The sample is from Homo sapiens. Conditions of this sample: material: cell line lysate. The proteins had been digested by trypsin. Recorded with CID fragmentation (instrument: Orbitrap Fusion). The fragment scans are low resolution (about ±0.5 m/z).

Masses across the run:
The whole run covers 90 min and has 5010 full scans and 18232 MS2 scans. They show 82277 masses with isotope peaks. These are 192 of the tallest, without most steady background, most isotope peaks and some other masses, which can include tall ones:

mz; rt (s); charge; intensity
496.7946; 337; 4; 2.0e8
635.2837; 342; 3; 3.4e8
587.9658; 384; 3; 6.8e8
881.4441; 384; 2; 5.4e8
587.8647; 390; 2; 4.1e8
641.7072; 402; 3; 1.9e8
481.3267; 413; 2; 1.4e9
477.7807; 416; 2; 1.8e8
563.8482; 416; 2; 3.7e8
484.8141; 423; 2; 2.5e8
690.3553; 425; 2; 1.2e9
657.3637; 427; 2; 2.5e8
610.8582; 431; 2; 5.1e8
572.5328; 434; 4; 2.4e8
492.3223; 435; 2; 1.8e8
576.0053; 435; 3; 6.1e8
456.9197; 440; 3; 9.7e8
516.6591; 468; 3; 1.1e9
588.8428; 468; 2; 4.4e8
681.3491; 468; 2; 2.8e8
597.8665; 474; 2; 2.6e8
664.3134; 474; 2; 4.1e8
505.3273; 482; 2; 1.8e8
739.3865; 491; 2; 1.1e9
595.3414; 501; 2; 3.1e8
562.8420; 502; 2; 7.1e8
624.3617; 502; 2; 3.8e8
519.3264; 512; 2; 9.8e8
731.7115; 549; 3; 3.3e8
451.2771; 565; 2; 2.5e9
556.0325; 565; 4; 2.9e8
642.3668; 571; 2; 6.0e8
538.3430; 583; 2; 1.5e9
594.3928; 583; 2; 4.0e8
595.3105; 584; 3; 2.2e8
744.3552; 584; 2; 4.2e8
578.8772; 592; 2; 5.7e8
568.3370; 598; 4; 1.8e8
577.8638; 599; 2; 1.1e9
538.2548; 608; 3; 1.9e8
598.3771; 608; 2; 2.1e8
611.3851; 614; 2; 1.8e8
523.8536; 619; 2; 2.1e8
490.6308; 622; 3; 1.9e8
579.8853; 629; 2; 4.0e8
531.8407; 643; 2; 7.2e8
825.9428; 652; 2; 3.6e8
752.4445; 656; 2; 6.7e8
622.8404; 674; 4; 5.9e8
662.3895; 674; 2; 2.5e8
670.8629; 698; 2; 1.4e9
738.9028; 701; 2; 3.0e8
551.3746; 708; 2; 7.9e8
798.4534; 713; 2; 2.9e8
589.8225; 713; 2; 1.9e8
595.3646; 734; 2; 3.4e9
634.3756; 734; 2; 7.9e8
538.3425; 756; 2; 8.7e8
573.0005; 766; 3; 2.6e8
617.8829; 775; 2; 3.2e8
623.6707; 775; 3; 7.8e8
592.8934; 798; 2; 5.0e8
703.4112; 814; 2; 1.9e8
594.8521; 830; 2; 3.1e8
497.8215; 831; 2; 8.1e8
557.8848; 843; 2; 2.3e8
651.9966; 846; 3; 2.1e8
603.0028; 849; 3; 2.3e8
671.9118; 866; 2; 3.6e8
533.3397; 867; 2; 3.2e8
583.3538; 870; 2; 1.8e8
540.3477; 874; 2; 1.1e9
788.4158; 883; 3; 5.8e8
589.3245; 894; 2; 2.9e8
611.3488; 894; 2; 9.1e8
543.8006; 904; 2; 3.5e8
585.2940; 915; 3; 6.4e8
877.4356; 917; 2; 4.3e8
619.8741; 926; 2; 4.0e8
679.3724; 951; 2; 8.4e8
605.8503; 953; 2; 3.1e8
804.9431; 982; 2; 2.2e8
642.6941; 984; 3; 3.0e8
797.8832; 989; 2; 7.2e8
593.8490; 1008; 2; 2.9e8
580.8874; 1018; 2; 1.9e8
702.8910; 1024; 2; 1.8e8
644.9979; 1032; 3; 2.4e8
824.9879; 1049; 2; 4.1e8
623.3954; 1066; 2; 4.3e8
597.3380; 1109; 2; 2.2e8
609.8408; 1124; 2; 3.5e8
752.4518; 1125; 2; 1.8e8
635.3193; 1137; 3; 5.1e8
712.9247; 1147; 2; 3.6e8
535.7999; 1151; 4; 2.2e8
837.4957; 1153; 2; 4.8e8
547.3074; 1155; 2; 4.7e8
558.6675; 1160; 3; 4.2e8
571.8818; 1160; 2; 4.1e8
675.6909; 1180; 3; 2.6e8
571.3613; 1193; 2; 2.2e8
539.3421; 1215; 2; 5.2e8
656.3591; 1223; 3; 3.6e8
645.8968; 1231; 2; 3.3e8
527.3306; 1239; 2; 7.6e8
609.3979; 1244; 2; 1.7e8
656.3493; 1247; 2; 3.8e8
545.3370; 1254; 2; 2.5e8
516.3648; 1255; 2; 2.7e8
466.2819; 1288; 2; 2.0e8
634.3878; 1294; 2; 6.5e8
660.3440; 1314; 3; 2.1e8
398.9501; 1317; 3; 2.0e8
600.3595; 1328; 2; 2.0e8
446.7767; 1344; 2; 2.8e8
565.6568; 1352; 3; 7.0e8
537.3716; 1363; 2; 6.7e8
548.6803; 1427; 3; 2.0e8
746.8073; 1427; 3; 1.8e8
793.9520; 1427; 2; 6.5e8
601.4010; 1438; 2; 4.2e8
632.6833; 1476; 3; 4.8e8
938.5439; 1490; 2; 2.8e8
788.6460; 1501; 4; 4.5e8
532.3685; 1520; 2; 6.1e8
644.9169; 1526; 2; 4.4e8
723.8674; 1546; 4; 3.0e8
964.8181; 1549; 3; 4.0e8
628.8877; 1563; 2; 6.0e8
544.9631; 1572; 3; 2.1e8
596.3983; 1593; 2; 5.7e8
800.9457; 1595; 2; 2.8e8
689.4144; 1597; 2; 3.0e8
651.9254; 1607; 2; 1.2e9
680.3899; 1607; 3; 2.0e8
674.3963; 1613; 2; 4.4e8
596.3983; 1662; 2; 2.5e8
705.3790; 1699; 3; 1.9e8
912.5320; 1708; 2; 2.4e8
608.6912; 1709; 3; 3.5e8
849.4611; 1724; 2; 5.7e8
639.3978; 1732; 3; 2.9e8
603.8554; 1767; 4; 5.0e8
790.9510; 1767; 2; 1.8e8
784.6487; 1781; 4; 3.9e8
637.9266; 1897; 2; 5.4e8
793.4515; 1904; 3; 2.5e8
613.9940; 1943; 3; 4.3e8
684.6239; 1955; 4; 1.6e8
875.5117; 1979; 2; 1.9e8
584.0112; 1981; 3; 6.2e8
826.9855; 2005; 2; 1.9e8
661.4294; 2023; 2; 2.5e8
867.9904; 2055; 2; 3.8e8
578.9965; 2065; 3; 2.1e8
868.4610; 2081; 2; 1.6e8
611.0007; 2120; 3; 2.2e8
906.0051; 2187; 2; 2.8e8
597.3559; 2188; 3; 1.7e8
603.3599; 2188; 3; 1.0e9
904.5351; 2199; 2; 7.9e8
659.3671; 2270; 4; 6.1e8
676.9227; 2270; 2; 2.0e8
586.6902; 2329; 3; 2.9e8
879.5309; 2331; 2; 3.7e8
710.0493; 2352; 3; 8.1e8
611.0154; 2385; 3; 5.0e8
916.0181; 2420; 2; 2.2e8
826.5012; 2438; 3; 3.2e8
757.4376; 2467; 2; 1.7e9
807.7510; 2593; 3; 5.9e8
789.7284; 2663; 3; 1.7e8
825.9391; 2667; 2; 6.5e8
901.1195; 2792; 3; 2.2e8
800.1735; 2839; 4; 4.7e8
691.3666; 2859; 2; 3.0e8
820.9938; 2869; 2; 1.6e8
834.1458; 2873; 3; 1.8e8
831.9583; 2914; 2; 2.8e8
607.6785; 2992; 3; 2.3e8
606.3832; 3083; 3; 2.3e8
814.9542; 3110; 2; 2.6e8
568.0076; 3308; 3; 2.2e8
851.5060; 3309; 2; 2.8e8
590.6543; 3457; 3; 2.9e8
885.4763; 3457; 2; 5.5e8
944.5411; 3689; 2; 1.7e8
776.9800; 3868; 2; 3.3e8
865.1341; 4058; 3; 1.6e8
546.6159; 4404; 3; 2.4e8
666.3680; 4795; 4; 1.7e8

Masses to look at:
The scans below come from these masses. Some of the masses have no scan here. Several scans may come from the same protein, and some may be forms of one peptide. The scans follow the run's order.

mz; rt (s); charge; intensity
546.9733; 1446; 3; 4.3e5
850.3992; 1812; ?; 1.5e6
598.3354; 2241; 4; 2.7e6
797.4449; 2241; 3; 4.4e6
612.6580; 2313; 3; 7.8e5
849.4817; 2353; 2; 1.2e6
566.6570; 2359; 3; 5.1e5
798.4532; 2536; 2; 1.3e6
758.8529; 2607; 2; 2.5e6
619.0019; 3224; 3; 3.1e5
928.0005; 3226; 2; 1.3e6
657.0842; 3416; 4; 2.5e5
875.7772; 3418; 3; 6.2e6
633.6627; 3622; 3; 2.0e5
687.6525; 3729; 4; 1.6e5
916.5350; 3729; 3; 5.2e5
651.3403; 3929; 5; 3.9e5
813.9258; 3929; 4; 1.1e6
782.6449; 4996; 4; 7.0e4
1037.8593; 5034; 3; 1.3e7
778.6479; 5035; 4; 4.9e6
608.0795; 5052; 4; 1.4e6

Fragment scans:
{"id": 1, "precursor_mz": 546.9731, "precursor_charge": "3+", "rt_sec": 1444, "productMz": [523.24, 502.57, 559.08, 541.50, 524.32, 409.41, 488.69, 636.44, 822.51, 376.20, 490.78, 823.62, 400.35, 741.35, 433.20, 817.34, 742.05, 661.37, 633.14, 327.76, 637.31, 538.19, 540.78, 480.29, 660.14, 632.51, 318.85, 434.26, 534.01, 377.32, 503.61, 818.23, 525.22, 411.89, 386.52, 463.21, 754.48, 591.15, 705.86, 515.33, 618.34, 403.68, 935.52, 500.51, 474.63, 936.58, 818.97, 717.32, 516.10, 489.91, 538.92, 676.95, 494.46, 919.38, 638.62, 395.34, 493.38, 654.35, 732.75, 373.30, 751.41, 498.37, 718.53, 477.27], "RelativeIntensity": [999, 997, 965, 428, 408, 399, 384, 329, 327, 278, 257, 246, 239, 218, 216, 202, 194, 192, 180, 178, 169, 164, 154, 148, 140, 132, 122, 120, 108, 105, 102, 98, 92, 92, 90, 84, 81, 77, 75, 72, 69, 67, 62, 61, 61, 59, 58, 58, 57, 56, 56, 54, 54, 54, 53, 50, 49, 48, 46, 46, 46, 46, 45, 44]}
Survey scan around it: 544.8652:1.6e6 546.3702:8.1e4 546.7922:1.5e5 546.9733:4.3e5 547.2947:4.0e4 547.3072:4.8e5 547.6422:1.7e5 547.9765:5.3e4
Peptide: (tmt)-EGHTYWLFK(tmt), highly likely
Protein: Erythroid differentiation-related factor 1 (EDRF1, Q3B7T1)
What each peak is:
mz,ion
523.24,y2
502.57,b6^2
559.08,b7^2
524.32,y2+i
409.41,b5^2
636.44,y3
822.51,y4
376.20,y1
400.35,b5-H2O^2
817.34,b5
327.76,b4^2
637.31,y3+i
632.51,b8^2
318.85,y3^2 or b4-H2O^2
818.23,b5+i
411.89,y4^2
618.34,y3-H2O
654.35,b4

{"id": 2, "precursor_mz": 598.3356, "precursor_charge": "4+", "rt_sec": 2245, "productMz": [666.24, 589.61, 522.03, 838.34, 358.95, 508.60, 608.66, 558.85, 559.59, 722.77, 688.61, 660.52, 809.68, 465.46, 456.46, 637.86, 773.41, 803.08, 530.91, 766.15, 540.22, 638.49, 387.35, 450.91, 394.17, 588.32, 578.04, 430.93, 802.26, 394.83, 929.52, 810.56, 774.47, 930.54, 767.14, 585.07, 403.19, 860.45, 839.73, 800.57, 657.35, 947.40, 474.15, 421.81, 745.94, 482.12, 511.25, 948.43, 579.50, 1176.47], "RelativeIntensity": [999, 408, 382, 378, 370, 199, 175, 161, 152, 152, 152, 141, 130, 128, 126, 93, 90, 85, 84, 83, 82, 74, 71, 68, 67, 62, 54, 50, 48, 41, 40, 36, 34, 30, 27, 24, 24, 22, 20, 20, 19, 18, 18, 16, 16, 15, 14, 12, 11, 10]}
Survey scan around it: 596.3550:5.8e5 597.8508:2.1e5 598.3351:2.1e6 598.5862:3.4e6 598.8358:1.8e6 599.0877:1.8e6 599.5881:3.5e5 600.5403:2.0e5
Peptide: (tmt)-DDSIISSLDVTDIAPSRK(tmt), almost certain
Protein: DNA repair protein XRCC4 (XRCC4, Q13426)
What each peak is:
mz,ion
666.24,y10^2
838.34,b14^2
358.95,y4^2
508.60,y7^2
608.66,y9^2
558.85,y8^2
722.77,y11^2
688.61,b11^2
660.52,b4
809.68,y13^2
637.86,b10^2
773.41,b5
530.91,b8^2
766.15,y12^2
540.22,y13^3
450.91,y6^2
394.17,y5^2
588.32,b9^2
929.52,b7-H2O
774.47,b5+i
930.54,b7-H2O+i
860.45,b6

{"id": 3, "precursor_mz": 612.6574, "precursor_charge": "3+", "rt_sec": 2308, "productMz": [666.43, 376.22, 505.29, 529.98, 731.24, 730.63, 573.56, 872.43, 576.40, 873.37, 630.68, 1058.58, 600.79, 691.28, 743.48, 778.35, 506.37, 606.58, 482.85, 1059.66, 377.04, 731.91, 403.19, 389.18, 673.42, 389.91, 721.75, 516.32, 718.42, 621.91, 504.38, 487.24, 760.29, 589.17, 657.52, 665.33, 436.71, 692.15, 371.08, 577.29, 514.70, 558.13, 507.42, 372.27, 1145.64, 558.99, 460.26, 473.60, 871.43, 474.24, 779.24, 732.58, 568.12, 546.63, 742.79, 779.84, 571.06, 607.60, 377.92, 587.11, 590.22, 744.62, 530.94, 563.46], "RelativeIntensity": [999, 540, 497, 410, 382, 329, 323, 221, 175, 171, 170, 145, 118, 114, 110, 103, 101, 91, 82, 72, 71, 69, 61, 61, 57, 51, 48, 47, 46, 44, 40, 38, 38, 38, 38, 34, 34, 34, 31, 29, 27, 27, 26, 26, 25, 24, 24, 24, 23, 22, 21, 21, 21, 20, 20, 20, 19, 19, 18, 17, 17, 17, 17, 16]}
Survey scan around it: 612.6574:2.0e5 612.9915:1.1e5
Peptide: (tmt)-DVWLEWSDAEK(tmt), almost certain
Protein: ATP-dependent RNA helicase DHX29 (DHX29, Q7Z478)
What each peak is:
mz,ion
666.43,b9^2
376.22,y1
505.29,y2
529.98,b6^2
731.24,b10^2
573.56,b7^2
872.43,b5
576.40,y3
630.68,b8^2
1058.58,b6
691.28,y4
743.48,b4
778.35,y5
506.37,y2+i
606.58,prec-H2O^3
482.85,y6^2
1059.66,b6+i
377.04,y1+i
673.42,y4-H2O
389.91,y5^2
487.24,y2-H2O
436.71,b5^2
692.15,y4+i
577.29,y3+i
1145.64,b7
779.24,y5+i
744.62,b4+i

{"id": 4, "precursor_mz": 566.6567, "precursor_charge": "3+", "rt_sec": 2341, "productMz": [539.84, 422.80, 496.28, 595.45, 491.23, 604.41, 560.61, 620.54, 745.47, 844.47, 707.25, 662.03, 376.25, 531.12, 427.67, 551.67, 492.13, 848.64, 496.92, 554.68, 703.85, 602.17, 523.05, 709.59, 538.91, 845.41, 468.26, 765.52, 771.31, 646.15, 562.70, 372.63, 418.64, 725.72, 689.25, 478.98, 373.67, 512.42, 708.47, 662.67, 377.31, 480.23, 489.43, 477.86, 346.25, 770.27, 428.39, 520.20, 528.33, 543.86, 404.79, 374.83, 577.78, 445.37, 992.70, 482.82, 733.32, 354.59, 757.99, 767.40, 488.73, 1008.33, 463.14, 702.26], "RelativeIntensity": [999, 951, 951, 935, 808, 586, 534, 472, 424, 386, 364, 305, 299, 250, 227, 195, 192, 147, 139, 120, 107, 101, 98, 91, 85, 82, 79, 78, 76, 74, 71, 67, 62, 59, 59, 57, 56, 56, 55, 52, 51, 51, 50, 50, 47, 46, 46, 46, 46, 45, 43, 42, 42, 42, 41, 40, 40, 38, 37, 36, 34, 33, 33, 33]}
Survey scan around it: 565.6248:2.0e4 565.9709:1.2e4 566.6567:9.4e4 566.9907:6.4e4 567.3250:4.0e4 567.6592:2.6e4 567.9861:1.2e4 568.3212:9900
Peptide: (tmt)-SVVMVVFSEDK(tmt), almost certain
Protein: Grainyhead-like protein 2 homolog (GRHL2, Q6ISB3)
What each peak is:
mz,ion
539.84,b8^2
422.80,b6^2
496.28,b7^2
595.45,b9-H2O^2
491.23,y2
604.41,b9^2
560.61,prec-H2O^3
745.47,b5
844.47,b6
707.25,y4
662.03,b10^2
376.25,y1
427.67,y5^2
492.13,y2+i
845.41,b6+i
377.31,y1+i

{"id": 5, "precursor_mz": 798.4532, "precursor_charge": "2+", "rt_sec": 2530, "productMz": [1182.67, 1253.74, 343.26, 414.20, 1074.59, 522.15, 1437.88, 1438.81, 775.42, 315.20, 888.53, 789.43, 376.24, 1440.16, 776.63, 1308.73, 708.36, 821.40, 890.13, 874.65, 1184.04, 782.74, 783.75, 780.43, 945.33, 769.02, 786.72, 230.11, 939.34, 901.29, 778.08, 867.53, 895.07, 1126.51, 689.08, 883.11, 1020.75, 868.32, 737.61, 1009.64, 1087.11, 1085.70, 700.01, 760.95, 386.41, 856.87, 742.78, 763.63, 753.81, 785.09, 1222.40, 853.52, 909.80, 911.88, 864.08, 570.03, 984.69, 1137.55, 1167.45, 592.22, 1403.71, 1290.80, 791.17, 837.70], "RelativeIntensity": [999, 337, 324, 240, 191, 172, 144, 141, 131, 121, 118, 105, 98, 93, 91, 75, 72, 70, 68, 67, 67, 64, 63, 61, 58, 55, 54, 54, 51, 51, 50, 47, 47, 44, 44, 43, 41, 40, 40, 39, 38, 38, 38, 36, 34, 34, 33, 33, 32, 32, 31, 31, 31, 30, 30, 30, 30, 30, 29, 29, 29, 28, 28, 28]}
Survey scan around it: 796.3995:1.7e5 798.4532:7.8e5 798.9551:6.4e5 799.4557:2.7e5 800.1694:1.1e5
Peptide: (tmt)-LAPTYLGEFSLR, almost certain
Protein: Deoxyhypusine synthase (DHPS, P49366)
What each peak is:
mz,ion
1182.67,y10
1253.74,y11
343.26,b1
414.20,b2
1074.59,b8
522.15,y4
775.42,b5
315.20,a1
888.53,b6
789.43,prec-H2O^2
1308.73,b10
708.36,y6
821.40,y7
386.41,a2
1403.71,b11-H2O
1290.80,b10-H2O

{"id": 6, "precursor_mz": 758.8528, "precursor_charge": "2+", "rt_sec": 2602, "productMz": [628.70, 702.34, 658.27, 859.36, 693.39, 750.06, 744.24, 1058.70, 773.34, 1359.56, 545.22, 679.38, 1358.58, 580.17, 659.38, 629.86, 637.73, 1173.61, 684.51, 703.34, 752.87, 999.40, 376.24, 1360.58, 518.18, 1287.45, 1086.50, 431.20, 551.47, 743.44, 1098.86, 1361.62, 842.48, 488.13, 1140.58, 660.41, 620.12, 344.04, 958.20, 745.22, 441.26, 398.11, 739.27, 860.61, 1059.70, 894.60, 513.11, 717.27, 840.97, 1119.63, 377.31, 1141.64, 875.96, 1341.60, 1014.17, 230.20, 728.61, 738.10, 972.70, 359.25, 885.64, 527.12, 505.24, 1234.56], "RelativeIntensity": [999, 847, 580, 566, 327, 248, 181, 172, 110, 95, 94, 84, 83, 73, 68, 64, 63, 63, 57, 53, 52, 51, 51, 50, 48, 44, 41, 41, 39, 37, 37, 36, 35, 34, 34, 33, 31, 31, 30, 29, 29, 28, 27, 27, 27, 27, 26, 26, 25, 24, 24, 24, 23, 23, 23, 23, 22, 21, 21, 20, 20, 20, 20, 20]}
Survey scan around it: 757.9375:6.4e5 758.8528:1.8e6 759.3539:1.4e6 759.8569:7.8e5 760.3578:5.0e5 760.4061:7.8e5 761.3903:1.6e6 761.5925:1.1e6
Peptide: (tmt)-NSSPEDLFDEI + a sodium ion in place of a proton (+21.982 Da) (site open), highly likely
Protein: DNA repair protein XRCC4 (XRCC4, Q13426)
What each peak is:
mz,ion
658.27,y5
859.36,b6
750.06,prec-H2O^2
744.24,b5
773.34,y6
545.22,y4
659.38,y5+i
1173.61,y10
999.40,y8
518.18,b3
1086.50,y9
431.20,b2
344.04,b1
745.22,b5+i
398.11,y3
1119.63,b8
527.12,y4-H2O
1234.56,b9

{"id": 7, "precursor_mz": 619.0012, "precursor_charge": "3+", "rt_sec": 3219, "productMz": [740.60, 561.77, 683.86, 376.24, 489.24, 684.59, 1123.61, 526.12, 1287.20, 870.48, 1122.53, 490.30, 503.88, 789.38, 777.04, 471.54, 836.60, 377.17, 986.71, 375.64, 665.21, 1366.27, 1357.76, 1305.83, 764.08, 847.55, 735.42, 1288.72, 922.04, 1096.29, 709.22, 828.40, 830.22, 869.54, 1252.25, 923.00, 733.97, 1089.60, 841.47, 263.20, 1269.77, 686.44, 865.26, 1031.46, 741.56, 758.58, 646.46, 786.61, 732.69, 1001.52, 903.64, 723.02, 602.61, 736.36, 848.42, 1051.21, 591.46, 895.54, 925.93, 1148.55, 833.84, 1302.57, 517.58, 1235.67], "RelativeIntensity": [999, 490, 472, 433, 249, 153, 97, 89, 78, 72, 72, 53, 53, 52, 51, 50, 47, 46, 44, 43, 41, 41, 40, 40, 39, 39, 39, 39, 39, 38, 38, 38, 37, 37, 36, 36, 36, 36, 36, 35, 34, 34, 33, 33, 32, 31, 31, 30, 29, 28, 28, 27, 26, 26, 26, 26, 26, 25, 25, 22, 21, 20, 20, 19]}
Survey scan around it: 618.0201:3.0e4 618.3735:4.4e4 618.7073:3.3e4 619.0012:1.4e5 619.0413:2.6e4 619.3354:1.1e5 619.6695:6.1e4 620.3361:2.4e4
Peptide: (tmt)-ETDDVFDALMLK(tmt), almost certain
Protein: Grainyhead-like protein 2 homolog (GRHL2, Q6ISB3)
What each peak is:
mz,ion
740.60,b11^2
561.77,b8^2
683.86,b10^2
376.24,y1
489.24,y2
526.12,b7^2
1122.53,b8
490.30,y2+i
789.38,b5
377.17,y1+i
1235.67,b9

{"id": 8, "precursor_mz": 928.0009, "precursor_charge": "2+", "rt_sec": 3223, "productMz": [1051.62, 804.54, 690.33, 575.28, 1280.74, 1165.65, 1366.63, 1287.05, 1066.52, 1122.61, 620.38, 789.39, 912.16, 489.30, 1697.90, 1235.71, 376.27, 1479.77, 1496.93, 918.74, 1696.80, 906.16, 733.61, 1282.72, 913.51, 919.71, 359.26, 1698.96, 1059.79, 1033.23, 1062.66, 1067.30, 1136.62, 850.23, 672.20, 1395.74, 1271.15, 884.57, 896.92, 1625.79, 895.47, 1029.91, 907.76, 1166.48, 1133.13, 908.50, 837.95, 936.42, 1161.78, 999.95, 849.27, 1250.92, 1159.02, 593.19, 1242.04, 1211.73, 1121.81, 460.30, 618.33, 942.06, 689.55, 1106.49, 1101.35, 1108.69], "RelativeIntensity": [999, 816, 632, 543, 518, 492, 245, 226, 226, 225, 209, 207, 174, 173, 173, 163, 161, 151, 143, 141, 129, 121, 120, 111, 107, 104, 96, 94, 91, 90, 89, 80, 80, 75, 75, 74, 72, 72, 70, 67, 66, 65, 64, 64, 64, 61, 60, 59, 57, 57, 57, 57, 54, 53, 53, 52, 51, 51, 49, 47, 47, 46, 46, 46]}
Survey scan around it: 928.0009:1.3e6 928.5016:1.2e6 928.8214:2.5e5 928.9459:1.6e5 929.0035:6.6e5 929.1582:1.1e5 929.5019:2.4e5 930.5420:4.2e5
The same neutral mass as scan 7, in a different charge state and at about the same time. Recurring here: that scan's b5, b8, b9, y1 and y2.
Peptide: (tmt)-ETDDVFDALMLK(tmt), almost certain
Protein: Grainyhead-like protein 2 homolog (GRHL2, Q6ISB3)
What each peak is:
mz,ion
1051.62,b7
804.54,y5
690.33,b4
575.28,b3
1280.74,y9
1165.65,y8
1366.63,b10
1066.52,y7
1122.61,b8
620.38,y3
789.39,b5
489.30,y2
1235.71,b9
376.27,y1
1479.77,b11
1496.93,y11
733.61,y4
359.26,b1
672.20,b4-H2O
1395.74,y10
1166.48,y8+i
908.50,a6
936.42,b6
460.30,b2
689.55,y10-H2O^2

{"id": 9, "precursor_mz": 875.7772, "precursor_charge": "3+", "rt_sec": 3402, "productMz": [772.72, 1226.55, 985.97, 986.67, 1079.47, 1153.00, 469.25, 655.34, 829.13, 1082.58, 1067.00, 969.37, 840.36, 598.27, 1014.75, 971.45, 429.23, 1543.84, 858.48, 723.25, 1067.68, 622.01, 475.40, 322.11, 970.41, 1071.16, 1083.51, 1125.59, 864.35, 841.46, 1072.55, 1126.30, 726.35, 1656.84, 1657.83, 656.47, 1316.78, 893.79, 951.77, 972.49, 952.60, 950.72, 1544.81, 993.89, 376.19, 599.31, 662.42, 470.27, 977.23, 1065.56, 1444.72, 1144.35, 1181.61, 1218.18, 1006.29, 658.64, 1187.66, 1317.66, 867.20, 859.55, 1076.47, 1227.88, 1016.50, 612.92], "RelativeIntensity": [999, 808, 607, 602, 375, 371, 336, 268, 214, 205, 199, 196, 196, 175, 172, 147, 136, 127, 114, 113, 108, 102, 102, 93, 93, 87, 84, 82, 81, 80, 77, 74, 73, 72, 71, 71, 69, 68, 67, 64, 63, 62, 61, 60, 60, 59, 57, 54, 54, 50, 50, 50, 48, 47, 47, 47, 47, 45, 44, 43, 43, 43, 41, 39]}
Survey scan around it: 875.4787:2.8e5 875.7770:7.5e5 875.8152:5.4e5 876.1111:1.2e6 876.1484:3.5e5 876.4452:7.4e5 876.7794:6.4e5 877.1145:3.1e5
Peptide: (tmt)-AQPFGQLTDEQVIENAGEFFR, almost certain
Protein: Epithelial discoidin domain-containing receptor 1 (DDR1, Q08345)
What each peak is:
mz,ion
772.72,b12^2
1226.55,b20^2
985.97,b16^2
1079.47,b18^2
1153.00,b19^2
469.25,y3
829.13,b13^2
1082.58,y9
969.37,y8
840.36,y7
598.27,y4
1014.75,b17^2
971.45,b7
429.23,b2
1543.84,b12
858.48,b6
723.25,b11^2
322.11,y2
970.41,y8+i
1083.51,y9+i
1072.55,b8
726.35,y6
1656.84,b13
1657.83,b13+i
1316.78,b10
972.49,b7+i
950.72,b15^2
1544.81,b12+i
599.31,y4+i
470.27,y3+i
1065.56,y9-NH3
1444.72,b11
1181.61,y10
1187.66,b9
1317.66,b10+i
859.55,b6+i

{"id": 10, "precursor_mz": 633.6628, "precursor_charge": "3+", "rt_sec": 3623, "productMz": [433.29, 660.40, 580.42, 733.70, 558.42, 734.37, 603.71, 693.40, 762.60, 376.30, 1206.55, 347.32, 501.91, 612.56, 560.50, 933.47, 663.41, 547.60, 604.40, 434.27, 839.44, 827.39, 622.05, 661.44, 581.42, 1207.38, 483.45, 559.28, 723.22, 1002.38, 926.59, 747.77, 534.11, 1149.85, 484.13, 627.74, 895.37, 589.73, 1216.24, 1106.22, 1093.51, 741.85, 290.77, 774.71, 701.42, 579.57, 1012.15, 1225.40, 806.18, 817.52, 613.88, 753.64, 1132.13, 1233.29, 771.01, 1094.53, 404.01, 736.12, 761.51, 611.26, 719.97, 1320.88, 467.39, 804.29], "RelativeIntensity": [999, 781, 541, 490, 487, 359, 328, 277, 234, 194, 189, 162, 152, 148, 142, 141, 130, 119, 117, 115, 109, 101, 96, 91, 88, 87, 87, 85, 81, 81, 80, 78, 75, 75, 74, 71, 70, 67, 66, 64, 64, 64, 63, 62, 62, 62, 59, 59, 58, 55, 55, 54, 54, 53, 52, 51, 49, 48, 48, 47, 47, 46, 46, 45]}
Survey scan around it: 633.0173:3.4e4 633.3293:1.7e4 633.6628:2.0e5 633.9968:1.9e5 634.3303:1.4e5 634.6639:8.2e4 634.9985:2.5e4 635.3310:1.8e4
Peptide: (tmt)-WMAWEC(cam)ILM(ox)GK(tmt), almost certain
Protein: Epithelial discoidin domain-containing receptor 1 (DDR1, Q08345)
What each peak is:
mz,ion
433.29,y2
660.40,b8^2
580.42,y3
733.70,b9^2
603.71,b7^2
693.40,y4
762.60,b10^2
376.30,y1
1206.55,b7
347.32,y4^2
933.47,b5
547.60,b6^2
434.27,y2+i
581.42,y3+i
1207.38,b7+i
1093.51,b6
290.77,y3^2
1094.53,b6+i
404.01,y5^2
467.39,b5^2
804.29,b4

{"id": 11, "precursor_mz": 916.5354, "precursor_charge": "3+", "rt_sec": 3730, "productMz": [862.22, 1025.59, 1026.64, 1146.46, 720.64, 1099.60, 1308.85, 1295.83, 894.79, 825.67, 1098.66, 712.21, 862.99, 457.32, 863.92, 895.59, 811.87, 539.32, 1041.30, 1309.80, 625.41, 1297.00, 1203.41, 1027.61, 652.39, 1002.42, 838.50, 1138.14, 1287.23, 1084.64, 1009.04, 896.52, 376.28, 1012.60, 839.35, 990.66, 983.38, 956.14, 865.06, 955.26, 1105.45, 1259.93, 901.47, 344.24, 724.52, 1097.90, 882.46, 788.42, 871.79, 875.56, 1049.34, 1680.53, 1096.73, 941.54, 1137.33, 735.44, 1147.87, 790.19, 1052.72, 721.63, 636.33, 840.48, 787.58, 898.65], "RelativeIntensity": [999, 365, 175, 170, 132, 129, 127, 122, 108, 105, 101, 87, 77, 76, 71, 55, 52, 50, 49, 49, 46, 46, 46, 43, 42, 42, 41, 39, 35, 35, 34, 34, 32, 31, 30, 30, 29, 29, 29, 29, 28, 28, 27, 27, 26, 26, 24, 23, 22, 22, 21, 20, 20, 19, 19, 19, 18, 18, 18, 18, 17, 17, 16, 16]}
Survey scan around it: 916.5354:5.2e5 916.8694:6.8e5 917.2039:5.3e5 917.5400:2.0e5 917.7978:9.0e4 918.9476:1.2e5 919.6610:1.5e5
Peptide: (tmt)-NLPLGWDGK(tmt)PIPYWLYK(tmt), almost certain
Protein: Splicing factor 3A subunit 3 (SF3A3, Q12874)
What each peak is:
mz,ion
862.22,y10^2
1025.59,b7
1026.64,b7+i
1146.46,y15^2
720.64,b9^2
1308.85,y8
825.67,b11^2
1098.66,y6
712.21,b9-NH3^2
457.32,b2
539.32,y2
1041.30,y13^2
1309.80,y8+i
652.39,y3
838.50,y4
376.28,y1
1012.60,y12^2
1105.45,b15^2
344.24,b1
724.52,b5
1097.90,y14^2

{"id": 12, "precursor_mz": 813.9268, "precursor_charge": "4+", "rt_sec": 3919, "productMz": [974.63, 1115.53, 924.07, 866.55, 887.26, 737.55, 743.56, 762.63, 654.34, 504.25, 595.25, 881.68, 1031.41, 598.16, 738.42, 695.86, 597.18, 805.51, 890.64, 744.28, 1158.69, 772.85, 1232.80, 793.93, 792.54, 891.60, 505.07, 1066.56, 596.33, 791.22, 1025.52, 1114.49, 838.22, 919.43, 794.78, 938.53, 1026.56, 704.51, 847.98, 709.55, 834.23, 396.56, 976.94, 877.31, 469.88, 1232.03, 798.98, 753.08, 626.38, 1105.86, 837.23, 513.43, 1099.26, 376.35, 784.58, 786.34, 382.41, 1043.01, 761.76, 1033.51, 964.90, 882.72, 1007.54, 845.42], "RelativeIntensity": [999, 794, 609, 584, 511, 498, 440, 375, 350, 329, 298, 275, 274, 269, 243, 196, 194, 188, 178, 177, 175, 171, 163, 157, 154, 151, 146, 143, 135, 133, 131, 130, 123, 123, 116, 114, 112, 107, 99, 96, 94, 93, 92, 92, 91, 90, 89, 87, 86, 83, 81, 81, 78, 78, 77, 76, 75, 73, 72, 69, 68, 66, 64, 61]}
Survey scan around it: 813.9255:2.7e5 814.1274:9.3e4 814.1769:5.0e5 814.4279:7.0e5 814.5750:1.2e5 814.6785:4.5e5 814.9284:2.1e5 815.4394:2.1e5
Peptide: (tmt)-N(deam)HIPVFSPALTDGSLGDMIFFHSYK(tmt), highly likely
Protein: Deoxyhypusine synthase (DHPS, P49366)
What each peak is:
mz,ion
887.26,y22^3
737.55,y10^2 or y18-H2O^3
743.56,y18^3
654.34,b10^2
595.25,b3
881.68,b15-H2O^2
890.64,b15^2
793.93,y11^2
596.33,b3+i
1025.52,b7
1114.49,y18^2
919.43,b16^2
938.53,b6
704.51,b11^2
834.23,b14^2
396.56,b5^2
976.94,b17^2
469.88,b6^2
1232.03,y20^2
753.08,b12-H2O^2
626.38,y3
513.43,b7^2
376.35,y1
382.41,y4^2
761.76,b12^2
1007.54,b7-H2O

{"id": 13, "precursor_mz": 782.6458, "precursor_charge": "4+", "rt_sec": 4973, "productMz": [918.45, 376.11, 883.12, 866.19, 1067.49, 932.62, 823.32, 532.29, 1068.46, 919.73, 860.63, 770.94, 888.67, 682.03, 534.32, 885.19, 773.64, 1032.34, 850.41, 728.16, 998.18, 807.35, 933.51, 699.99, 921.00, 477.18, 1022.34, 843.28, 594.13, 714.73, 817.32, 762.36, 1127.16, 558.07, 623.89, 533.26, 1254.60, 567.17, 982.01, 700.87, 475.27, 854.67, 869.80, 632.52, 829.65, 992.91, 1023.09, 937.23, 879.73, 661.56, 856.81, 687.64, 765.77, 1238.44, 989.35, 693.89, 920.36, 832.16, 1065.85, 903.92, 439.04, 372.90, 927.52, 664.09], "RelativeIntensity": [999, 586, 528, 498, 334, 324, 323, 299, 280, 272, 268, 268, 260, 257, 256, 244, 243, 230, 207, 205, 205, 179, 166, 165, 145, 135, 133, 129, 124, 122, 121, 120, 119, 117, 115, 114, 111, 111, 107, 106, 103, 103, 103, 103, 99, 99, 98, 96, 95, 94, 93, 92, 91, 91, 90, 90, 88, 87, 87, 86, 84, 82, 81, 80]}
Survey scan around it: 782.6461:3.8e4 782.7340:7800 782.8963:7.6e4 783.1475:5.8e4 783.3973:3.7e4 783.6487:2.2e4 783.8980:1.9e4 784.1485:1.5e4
Peptide: (tmt)-FEDWLM(ox)PILDQMVMEQNTEGVK(tmt), almost certain
Protein: Deoxyhypusine synthase (DHPS, P49366)
What each peak is:
mz,ion
376.11,y1
883.12,b12^2
1067.49,b6
932.62,b13^2
532.29,y3
1068.46,b6+i
998.18,b14^2
807.35,b4
817.32,b11^2
762.36,y5
533.26,y3+i
475.27,y2
661.56,y4
920.36,b5

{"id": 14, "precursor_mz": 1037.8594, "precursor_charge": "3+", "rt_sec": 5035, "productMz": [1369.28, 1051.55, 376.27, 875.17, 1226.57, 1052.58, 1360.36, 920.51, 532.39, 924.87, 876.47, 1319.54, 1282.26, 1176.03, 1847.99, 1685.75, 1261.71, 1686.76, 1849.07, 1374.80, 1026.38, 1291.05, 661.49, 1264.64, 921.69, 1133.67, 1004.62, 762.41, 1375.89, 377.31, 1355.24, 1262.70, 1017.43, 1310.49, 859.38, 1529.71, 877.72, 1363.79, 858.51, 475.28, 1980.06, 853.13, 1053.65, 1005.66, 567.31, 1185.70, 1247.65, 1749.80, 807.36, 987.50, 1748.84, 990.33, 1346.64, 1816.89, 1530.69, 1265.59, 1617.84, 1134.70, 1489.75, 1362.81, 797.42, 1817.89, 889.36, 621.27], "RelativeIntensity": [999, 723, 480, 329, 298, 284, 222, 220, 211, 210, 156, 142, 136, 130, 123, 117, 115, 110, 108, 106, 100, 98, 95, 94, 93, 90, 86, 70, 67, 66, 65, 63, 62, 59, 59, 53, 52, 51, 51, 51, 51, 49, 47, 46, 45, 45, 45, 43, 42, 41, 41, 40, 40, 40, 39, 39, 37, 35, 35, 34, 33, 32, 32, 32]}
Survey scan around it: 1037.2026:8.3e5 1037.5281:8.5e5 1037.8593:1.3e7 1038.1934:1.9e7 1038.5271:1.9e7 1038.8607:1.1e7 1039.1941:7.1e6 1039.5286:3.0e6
Relative to scan 13, this peptide measures about 16.00 Da lighter. The peaks in common include that scan's b4, b5, y1, y2, y3, y4 and y5. Shifted by that mass, divided by the ion's charge: that scan's b6 to 1051.55, b12^2 to 875.17, b13^2 to 924.87.
Peptide: (tmt)-FEDWLMPILDQMVMEQNTEGVK(tmt), almost certain
Protein: Deoxyhypusine synthase (DHPS, P49366)
What each peak is:
mz,ion
1051.55,b6
376.27,y1
875.17,b12^2
1226.57,b18^2
1052.58,b6+i
920.51,b5
532.39,y3
924.87,b13^2
876.47,y6
1319.54,b20^2
1176.03,b17^2
1847.99,b13
1261.71,b8
1849.07,b13+i
1374.80,b9
1291.05,b19^2
661.49,y4
1264.64,y9
921.69,b5+i
1133.67,y8
1004.62,y7
762.41,y5
1375.89,b9+i
377.31,b1
1262.70,b8+i
1363.79,y10
858.51,y6-H2O
475.28,y2
1005.66,y7+i
567.31,y8^2
1247.65,y9-NH3
1749.80,b12+i
807.36,b4
987.50,y7-NH3
1748.84,b12
1265.59,y9+i
1617.84,b11
1134.70,y8+i
1489.75,b10
621.27,b3

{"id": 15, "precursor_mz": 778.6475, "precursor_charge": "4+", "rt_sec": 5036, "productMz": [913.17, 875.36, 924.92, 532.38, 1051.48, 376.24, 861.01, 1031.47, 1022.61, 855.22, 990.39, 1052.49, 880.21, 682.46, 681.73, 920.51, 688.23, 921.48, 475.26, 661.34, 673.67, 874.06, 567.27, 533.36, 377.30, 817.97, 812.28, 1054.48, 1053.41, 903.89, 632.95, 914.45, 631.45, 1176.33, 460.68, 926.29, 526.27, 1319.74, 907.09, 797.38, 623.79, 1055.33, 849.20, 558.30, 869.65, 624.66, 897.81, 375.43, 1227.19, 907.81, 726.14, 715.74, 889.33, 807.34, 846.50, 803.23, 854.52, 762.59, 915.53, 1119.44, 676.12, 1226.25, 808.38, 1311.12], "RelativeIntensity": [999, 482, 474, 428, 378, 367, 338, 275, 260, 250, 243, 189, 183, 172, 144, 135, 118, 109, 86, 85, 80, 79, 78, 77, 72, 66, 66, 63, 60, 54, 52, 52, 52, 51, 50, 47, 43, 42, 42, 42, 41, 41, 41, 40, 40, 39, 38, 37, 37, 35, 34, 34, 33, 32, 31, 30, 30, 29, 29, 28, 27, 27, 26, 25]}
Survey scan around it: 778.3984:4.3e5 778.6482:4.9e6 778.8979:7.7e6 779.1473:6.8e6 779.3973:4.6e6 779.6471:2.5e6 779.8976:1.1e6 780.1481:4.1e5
Same neutral mass as scan 14, at another charge and at about the same time. The peaks in common include that scan's b12^2, b13^2, b18^2, y1, y2, y3, y4 and y8^2.
Peptide: (tmt)-FEDWLMPILDQMVMEQNTEGVK(tmt), almost certain
Protein: Deoxyhypusine synthase (DHPS, P49366)
What each peak is:
mz,ion
875.36,b12^2
924.92,b13^2
532.38,y3
1051.48,b6
376.24,y1
1031.47,y16^2
990.39,b14^2
1052.49,b6+i
682.46,y10^2
920.51,b5
475.26,y2
661.34,y4
567.27,y8^2
533.36,y3+i
1054.48,b15^2
807.34,b4
1226.25,b18^2

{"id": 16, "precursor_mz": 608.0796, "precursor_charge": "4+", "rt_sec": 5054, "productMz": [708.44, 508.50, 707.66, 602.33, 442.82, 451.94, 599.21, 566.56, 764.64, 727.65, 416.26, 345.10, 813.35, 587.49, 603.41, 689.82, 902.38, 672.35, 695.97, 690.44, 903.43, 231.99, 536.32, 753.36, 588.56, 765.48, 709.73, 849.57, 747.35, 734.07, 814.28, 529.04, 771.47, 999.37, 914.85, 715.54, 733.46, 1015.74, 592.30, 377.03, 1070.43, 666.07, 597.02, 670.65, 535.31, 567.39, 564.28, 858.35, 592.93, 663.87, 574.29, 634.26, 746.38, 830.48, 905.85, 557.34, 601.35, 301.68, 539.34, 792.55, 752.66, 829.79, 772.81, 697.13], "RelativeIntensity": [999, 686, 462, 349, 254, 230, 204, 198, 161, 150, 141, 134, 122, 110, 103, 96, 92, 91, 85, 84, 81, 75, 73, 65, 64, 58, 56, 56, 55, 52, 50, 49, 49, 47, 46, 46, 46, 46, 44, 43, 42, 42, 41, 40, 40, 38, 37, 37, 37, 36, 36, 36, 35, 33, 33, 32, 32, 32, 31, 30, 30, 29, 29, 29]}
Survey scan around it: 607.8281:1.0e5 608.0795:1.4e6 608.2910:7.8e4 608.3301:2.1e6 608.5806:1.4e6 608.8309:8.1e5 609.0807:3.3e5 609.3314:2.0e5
Peptide: (tmt)-LPVMTMIPDVDC(cam)LLWAIGR, almost certain
Protein: Glutathione reductase, mitochondrial (GSR, P00390)
What each peak is:
mz,ion
508.50,b7^2
707.66,y12^2
602.33,y5
451.94,b6^2
764.64,y13^2
416.26,y4
345.10,y3
603.41,y5+i
902.38,b6
231.99,y2
753.36,b5-H2O
771.47,b5
663.87,b10^2
539.34,b3
829.79,y14^2

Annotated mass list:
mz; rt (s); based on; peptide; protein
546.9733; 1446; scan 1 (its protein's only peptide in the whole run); (tmt)-EGHTYWLFK(tmt); EDRF1 (rests on one peptide)
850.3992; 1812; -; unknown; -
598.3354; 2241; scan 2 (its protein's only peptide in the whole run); (tmt)-DDSIISSLDVTDIAPSRK(tmt); XRCC4 (rests on one peptide)
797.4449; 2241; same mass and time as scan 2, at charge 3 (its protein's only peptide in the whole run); (tmt)-DDSIISSLDVTDIAPSRK(tmt); XRCC4 (rests on one peptide)
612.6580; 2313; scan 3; (tmt)-DVWLEWSDAEK(tmt); DHX29
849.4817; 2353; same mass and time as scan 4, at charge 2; (tmt)-SVVMVVFSEDK(tmt); GRHL2
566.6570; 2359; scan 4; (tmt)-SVVMVVFSEDK(tmt); GRHL2
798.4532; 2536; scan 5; (tmt)-LAPTYLGEFSLR; DHPS
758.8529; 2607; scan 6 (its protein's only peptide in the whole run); (tmt)-NSSPEDLFDEI + a sodium ion in place of a proton (+21.982 Da) (site open); XRCC4 (rests on one peptide)
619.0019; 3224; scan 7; (tmt)-ETDDVFDALMLK(tmt); GRHL2
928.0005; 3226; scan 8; (tmt)-ETDDVFDALMLK(tmt); GRHL2
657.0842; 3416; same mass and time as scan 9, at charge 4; (tmt)-AQPFGQLTDEQVIENAGEFFR; DDR1
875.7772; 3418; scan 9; (tmt)-AQPFGQLTDEQVIENAGEFFR; DDR1
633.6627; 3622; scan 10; (tmt)-WMAWEC(cam)ILM(ox)GK(tmt); DDR1
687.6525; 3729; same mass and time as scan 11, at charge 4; (tmt)-NLPLGWDGK(tmt)PIPYWLYK(tmt); SF3A3
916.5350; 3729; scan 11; (tmt)-NLPLGWDGK(tmt)PIPYWLYK(tmt); SF3A3
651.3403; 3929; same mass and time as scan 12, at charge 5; (tmt)-N(deam)HIPVFSPALTDGSLGDMIFFHSYK(tmt); DHPS
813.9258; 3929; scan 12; (tmt)-N(deam)HIPVFSPALTDGSLGDMIFFHSYK(tmt); DHPS
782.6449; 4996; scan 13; (tmt)-FEDWLM(ox)PILDQMVMEQNTEGVK(tmt); DHPS
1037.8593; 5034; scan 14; (tmt)-FEDWLMPILDQMVMEQNTEGVK(tmt); DHPS
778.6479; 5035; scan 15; (tmt)-FEDWLMPILDQMVMEQNTEGVK(tmt); DHPS
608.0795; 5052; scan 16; (tmt)-LPVMTMIPDVDC(cam)LLWAIGR; GSR

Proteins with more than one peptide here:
- Scans 2 and 6: 2 peptides of DNA repair protein XRCC4 (XRCC4, Q13426). These scans cover residues 254-271 and 326-336 of its 336 residues.
- Scans 4, 7 and 8: 2 peptides of Grainyhead-like protein 2 homolog (GRHL2, Q6ISB3). These scans cover residues 298-308 and 545-556 of its 625 residues.
- Scans 5, 12, 13, 14 and 15: 3 peptides of Deoxyhypusine synthase (DHPS, P49366). These scans cover residues 143-154, 179-200 and 227-251 of its 369 residues.
- Scans 9 and 10: 2 peptides of Epithelial discoidin domain-containing receptor 1 (DDR1, Q08345). These scans cover residues 809-819 and 842-862 of its 913 residues.